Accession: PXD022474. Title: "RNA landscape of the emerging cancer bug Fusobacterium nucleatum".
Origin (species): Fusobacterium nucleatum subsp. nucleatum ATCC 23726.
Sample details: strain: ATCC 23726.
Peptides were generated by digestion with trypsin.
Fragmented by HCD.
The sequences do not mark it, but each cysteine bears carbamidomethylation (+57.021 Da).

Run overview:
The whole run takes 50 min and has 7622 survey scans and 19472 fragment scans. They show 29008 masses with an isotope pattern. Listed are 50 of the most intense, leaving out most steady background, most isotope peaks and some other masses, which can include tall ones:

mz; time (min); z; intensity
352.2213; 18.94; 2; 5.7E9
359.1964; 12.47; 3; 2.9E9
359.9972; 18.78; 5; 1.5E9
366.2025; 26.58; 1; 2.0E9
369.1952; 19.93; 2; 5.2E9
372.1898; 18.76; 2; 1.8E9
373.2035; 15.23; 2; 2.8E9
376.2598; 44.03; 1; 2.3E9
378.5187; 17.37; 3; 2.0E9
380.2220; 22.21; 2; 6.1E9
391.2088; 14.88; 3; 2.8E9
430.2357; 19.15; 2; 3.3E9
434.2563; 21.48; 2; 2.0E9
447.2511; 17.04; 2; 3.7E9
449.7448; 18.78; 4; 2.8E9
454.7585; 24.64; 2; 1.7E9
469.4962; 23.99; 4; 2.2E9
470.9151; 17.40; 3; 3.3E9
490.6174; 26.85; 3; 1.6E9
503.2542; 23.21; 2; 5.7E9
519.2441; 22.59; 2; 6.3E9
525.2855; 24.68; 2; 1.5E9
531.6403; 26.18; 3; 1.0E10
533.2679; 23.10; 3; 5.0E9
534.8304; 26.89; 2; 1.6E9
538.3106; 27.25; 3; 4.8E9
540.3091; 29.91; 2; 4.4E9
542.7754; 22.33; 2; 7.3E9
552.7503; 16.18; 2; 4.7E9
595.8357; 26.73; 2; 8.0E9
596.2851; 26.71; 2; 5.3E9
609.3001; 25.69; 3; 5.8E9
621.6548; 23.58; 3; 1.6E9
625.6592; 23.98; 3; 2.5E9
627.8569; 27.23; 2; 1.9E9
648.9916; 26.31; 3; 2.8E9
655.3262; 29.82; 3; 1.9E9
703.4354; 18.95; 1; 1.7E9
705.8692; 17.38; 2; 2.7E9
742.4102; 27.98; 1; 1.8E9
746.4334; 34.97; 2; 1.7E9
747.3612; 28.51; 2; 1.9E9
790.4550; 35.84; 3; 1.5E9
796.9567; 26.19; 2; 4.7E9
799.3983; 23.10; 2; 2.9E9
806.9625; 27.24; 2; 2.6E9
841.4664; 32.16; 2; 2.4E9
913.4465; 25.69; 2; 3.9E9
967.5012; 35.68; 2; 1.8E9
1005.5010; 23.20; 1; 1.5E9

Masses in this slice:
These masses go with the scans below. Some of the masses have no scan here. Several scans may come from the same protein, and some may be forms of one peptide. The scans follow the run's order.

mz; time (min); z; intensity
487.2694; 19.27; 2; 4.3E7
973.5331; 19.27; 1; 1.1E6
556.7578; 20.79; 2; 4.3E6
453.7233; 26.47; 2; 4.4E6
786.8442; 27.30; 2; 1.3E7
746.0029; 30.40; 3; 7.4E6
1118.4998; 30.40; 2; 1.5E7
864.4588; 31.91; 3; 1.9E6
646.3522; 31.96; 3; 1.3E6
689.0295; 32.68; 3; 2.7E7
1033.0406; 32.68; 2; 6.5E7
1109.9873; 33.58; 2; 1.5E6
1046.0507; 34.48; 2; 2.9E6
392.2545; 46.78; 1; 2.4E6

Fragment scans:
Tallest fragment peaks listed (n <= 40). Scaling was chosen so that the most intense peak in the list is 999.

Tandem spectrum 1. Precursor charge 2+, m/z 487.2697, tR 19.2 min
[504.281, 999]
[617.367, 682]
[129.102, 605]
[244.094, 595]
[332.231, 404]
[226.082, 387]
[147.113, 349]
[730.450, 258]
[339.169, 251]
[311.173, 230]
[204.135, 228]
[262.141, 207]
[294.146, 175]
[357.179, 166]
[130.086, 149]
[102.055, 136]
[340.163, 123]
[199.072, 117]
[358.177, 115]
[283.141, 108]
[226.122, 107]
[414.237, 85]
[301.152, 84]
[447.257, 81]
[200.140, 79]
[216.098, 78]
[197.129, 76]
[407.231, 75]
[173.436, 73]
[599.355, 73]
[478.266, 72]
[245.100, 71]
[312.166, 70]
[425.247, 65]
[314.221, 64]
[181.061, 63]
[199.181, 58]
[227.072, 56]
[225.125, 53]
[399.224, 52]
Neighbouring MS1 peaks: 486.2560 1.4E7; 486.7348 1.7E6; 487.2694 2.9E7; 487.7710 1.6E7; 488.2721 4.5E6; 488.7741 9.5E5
Top candidate: ENLLGDKGK - 0.99
Protein: Acyl-CoA dehydrogenase, C-terminal domain protein (bcd2, D5RDU9)
Marked peaks: 504.28: y5, 617.37: y6, 129.10: y1-18, 244.09: b2, 332.23: y3, 226.08: b2-18, 147.11: y1, 730.45: y7, 339.17: b3-18, 204.14: y2, 357.18: b3, 130.09: y1-17, 102.06: a1, 358.18: int(GDKG), 414.24: y8-17(2+), 301.15: int(GDK), 447.26: y4, 216.10: a2, 599.36: y6-18, 478.27: precursor-18(2+), 314.22: y3-18, 227.07: b2-17, 399.22: int(LLGD)

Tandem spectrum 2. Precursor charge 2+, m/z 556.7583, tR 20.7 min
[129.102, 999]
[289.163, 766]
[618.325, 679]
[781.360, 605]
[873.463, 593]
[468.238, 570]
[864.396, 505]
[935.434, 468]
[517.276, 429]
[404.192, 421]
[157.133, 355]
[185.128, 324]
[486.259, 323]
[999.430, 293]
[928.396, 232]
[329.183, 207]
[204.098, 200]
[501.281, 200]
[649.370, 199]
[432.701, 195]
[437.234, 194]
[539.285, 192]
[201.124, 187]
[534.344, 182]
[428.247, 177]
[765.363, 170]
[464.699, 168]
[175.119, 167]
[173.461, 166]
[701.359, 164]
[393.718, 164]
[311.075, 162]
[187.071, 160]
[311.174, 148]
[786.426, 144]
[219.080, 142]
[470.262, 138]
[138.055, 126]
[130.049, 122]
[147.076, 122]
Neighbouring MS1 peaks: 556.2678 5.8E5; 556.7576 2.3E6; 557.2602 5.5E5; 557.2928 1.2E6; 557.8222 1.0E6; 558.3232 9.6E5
Top candidate: IAM(ox)M(diox)TLDGGR - 0.90
Protein: Acyl-CoA dehydrogenase, C-terminal domain protein (bcd2, D5RDU9)
Marked peaks: 289.16: y3, 618.33: y6, 781.36: y7, 864.40: y8-64, 935.43: y9-64, 517.28: y5, 404.19: y4, 157.13: a2, 185.13: b2, 999.43: y9, 928.40: y8, 432.70: y8-64(2+), 464.70: y8(2+), 175.12: y1

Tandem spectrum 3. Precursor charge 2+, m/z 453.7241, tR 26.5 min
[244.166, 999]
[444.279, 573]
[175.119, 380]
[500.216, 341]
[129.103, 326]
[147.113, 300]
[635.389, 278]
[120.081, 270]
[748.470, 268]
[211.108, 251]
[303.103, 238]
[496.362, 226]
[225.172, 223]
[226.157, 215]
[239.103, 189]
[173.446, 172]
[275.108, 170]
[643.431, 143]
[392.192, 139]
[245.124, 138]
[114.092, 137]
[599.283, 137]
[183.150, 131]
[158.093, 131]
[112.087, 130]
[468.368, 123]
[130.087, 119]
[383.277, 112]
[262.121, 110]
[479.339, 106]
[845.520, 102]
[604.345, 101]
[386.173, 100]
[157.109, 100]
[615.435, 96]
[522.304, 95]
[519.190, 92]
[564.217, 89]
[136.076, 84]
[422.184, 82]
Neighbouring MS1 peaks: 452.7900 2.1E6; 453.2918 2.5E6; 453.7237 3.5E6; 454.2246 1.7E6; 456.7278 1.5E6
Top candidate: (ac)-MEFNVPK - 0.99
Protein: Acyl-CoA dehydrogenase, C-terminal domain protein (bcd2, D5RDU9)
Marked peaks: 244.17: y2, 129.10: y1-18, 147.11: y1, 120.08: imm. F, 303.10: b2, 226.16: y2-18, 275.11: a2, 130.09: y1-17, 604.35: y5, 564.22: b4
Apparently also in the isolation window: RILIFSR, 2+, precursor 452.79. Ions: 175.12: y1, 383.28: b3, 496.36: b4, 522.30: y4, 635.39: y5, 643.43: b5, 748.47: y6

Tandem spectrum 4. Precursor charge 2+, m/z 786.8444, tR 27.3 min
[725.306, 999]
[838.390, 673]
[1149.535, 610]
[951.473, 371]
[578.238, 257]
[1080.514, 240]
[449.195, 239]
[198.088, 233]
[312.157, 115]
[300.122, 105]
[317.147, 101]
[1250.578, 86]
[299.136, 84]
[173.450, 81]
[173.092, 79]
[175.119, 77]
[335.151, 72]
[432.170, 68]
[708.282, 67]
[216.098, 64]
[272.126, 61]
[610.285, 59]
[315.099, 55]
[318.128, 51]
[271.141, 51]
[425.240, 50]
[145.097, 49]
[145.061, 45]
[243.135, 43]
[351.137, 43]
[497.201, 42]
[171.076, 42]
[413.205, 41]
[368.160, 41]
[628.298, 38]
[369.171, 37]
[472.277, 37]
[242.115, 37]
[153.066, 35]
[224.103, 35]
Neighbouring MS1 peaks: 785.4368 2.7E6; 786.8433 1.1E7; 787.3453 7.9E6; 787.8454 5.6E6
Top candidate: GSSTCELIFENCR - 0.99
Protein: a variant or close relative of Acyl-CoA dehydrogenase, C-terminal domain protein (bcd2, D5RDU9)
Marked peaks: 725.31: y5, 838.39: y6, 951.47: y7, 578.24: y4, 1080.51: y8, 449.20: y3, 175.12: y1, 335.15: y2, 432.17: y3-17, 708.28: y5-17, 318.13: y2-17, 145.06: b2, 243.14: int(EL)

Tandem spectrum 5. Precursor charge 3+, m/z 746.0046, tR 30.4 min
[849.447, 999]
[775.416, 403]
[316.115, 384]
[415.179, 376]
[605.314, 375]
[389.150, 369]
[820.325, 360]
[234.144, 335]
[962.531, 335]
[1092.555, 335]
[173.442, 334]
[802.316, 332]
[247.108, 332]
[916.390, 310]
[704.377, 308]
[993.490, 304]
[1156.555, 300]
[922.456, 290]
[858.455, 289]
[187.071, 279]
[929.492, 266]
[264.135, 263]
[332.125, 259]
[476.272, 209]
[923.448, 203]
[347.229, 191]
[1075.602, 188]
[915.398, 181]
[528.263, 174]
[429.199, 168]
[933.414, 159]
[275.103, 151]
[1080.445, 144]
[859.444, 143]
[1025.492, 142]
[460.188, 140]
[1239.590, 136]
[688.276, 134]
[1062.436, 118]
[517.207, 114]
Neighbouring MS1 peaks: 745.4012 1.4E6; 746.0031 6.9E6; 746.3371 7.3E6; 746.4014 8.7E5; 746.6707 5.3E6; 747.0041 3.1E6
Top candidate: QYGGAGGDNLM(ox)YAM(ox)AVEELSK - 0.99
Protein: Acyl-CoA dehydrogenase, C-terminal domain protein (bcd2, D5RDU9)
Marked peaks: 775.42: y7, 605.31: y5, 389.15: b4-17, 820.33: b9, 234.14: y2, 1092.56: y10-64, 802.32: b9-18, 916.39: b10-17, 704.38: y6, 993.49: y9, 1156.56: y10, 922.46: y8, 858.46: y8-64, 929.49: y9-64, 264.14: a2, 332.13: b3-17, 476.27: y4, 347.23: y3, 915.40: b10-18, 429.20: int(AVEE), 933.41: b10, 275.10: b2-17, 1080.45: b11, 460.19: b5-17, 1239.59: y11-64, 688.28: b8-18, 1062.44: b11-18, 517.21: b6-17

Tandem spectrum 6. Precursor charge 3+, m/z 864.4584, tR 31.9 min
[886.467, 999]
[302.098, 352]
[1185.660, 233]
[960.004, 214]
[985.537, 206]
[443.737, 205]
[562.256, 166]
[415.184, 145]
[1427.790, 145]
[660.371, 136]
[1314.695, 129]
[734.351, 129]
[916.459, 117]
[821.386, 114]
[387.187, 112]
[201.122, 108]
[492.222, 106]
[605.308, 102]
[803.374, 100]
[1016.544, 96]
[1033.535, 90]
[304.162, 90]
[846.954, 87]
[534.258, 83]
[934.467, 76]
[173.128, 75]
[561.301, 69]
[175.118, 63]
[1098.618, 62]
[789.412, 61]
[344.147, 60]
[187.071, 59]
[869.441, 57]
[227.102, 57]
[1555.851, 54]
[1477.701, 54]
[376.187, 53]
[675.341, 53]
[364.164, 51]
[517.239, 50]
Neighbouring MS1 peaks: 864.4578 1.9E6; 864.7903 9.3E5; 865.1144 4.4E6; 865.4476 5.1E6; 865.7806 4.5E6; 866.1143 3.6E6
Top candidate: SLAQFQNTQFQIANLDVKVEAAR - 0.60; none of these - 0.40
Protein: Acyl-CoA dehydrogenase, C-terminal domain protein (bcd2, D5RDU9), if the peptide is right
Marked peaks: 1185.66: y11, 201.12: b2, 173.13: a2, 175.12: y1, 1555.85: y14-18, 675.34: b6
Apparently also in the isolation window: ADDLFIPEHQLESIVPEVKEER, 3+, precursor 865.11. Ions: 187.07: b2, 302.10: b3, 304.16: y2, 415.18: b4, 561.30: y4, 660.37: y5, 789.41: y6, 886.47: y7, 985.54: y8, 1098.62: y9, 1314.70: y11

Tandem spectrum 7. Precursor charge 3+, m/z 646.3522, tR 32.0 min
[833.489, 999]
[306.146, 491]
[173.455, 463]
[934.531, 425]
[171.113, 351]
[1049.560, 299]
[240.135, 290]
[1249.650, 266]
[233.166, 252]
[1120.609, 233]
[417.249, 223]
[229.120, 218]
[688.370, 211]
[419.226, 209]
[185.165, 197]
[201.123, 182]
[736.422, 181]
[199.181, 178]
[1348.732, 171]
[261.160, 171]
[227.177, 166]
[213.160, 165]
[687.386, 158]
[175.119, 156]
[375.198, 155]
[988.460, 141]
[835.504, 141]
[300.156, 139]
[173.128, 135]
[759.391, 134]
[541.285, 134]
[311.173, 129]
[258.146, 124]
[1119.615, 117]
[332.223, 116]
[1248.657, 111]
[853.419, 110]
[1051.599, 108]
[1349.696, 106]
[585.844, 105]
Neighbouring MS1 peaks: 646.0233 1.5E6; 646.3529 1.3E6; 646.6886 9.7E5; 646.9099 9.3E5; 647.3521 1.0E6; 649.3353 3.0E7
Top candidate: GISAFIVEAN(deam)TPGFSIGKK - 0.95
Protein: Acyl-CoA dehydrogenase, C-terminal domain protein (bcd2, D5RDU9)
Marked peaks: 833.49: y8, 306.15: int(SAF), 934.53: y9, 171.11: b2, 1049.56: y10, 240.14: b3-18, 1249.65: y12, 233.17: int(FI-28), 1120.61: y11, 417.25: y8(2+), 229.12: int(VE), 419.23: int(ISAF), 185.17: int(IV-28), 201.12: int(IS), 736.42: y7, 1348.73: y13, 261.16: int(FI), 213.16: int(IV), 300.16: int(VEA), 173.13: int(IS-28), 311.17: b4-18, 258.15: b3, 332.22: y3

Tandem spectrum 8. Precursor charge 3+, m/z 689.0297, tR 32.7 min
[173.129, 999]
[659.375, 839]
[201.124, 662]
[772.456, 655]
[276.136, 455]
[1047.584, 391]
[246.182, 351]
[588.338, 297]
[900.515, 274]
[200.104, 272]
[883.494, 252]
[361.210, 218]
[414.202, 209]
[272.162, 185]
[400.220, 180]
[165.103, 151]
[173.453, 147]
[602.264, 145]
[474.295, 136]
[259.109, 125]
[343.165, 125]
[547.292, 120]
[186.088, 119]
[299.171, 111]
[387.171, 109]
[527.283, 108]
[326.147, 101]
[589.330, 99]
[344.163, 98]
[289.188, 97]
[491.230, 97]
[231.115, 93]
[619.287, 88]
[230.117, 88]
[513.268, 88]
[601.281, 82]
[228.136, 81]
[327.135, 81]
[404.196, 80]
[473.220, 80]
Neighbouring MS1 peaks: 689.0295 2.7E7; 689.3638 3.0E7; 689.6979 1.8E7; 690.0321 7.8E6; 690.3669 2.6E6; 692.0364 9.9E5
Top candidate: SLAQFQNTQFQIANLDVK - 0.99
Protein: Acyl-CoA dehydrogenase, C-terminal domain protein (bcd2, D5RDU9)
Marked peaks: 173.13: a2, 659.38: y6, 201.12: b2, 772.46: y7, 276.14: int(QF), 1047.58: y9, 246.18: y2, 588.34: y5, 900.52: y8, 200.10: int(AQ), 883.49: y8-17, 361.21: y3, 414.20: int(ANLD), 272.16: b3, 400.22: b4, 474.30: y4, 343.17: int(NLD), 547.29: b5, 186.09: int(AN), 299.17: int(IAN), 491.23: int(FQNT), 228.14: int(NL), 404.20: int(QFQ)

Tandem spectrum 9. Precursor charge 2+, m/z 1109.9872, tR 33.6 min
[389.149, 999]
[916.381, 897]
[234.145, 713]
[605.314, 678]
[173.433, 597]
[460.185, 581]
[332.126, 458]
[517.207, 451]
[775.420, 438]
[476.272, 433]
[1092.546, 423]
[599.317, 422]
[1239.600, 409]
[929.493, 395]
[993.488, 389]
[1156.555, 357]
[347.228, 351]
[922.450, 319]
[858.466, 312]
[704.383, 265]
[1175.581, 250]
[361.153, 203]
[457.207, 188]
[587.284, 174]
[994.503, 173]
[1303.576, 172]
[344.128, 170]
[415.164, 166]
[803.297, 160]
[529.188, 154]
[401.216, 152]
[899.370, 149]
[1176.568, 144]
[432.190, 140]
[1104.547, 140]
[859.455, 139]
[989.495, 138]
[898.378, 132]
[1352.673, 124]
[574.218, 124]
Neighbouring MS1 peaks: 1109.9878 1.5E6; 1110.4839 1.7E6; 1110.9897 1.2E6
Relative to scan 5, this peptide measures about 17.03 Da lighter. Recurring here: scan 5's y3, y4, y5, y6, y7, y8, y9 and y10. Shifted by that mass: that scan's b9 to 803.30, b10 to 916.38.
Top candidate: (pyro)-QYGGAGGDNLM(ox)YAM(ox)AVEELSK - 0.99
Protein: Acyl-CoA dehydrogenase, C-terminal domain protein (bcd2, D5RDU9)
Marked peaks: 389.15: b4, 916.38: b10, 234.15: y2, 605.31: y5, 460.19: b5, 332.13: b3, 517.21: b6, 775.42: y7, 476.27: y4, 1239.60: y11-64, 929.49: y9-64, 993.49: y9, 1156.56: y10, 347.23: y3, 922.45: y8, 704.38: y6, 361.15: a4, 1303.58: y11, 803.30: b9, 899.37: b10-17, 432.19: a5, 898.38: b10-18, 1352.67: y12-64, 574.22: b7

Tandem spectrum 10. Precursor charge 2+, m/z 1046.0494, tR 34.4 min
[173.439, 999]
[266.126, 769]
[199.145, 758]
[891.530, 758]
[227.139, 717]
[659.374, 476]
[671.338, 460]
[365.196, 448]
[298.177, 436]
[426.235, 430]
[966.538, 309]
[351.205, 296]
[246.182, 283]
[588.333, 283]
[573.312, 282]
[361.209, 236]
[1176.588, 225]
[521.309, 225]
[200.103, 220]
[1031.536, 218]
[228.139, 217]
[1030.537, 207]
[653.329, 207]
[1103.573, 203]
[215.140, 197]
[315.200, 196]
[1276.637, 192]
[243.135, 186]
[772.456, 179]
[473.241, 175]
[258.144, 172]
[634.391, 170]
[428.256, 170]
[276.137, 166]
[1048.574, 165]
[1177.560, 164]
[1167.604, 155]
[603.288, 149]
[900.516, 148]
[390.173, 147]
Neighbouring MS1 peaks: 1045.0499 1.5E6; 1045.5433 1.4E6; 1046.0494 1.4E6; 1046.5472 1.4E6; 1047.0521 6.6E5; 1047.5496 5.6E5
Compared with scan 8, the neutral mass is about 26.02 Da heavier. Recurring here: that scan's y2, y3, y5, y6, y7 and y8. Moved by the same mass: that scan's b2 to 227.14, b3 to 298.18, b4 to 426.24.
Top candidate: (+26)-SLAQFQNTQFQIANLDVK - 0.90
Protein: Acyl-CoA dehydrogenase, C-terminal domain protein (bcd2, D5RDU9)
Marked peaks: 199.15: a2, 227.14: b2, 659.37: y6, 298.18: b3, 426.24: b4, 246.18: y2, 588.33: y5, 361.21: y3, 772.46: y7, 900.52: y8

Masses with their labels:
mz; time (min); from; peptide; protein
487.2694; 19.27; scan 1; ENLLGDKGK; bcd2
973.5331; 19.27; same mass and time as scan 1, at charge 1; ENLLGDKGK; bcd2
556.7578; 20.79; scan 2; IAM(ox)M(diox)TLDGGR; bcd2
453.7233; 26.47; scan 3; (ac)-MEFNVPK; bcd2
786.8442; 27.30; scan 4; GSSTCELIFENCR; a variant or close relative of bcd2
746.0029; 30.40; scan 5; QYGGAGGDNLM(ox)YAM(ox)AVEELSK; bcd2
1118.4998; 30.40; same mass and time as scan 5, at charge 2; QYGGAGGDNLM(ox)YAM(ox)AVEELSK; bcd2
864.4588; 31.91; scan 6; SLAQFQNTQFQIANLDVKVEAAR (uncertain); bcd2, if the peptide is right
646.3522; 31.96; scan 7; GISAFIVEAN(deam)TPGFSIGKK; bcd2
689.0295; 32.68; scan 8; SLAQFQNTQFQIANLDVK; bcd2
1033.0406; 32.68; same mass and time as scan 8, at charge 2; SLAQFQNTQFQIANLDVK; bcd2
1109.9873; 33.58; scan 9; (pyro)-QYGGAGGDNLM(ox)YAM(ox)AVEELSK; bcd2
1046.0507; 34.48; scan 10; (+26)-SLAQFQNTQFQIANLDVK; bcd2
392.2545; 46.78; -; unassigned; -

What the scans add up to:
- Scans 1, 2, 3, 4, 5, 7, 8, 9 and 10: 7 peptides of Acyl-CoA dehydrogenase, C-terminal domain protein (bcd2, D5RDU9) or of its close relatives. Scan 6 may belong here too.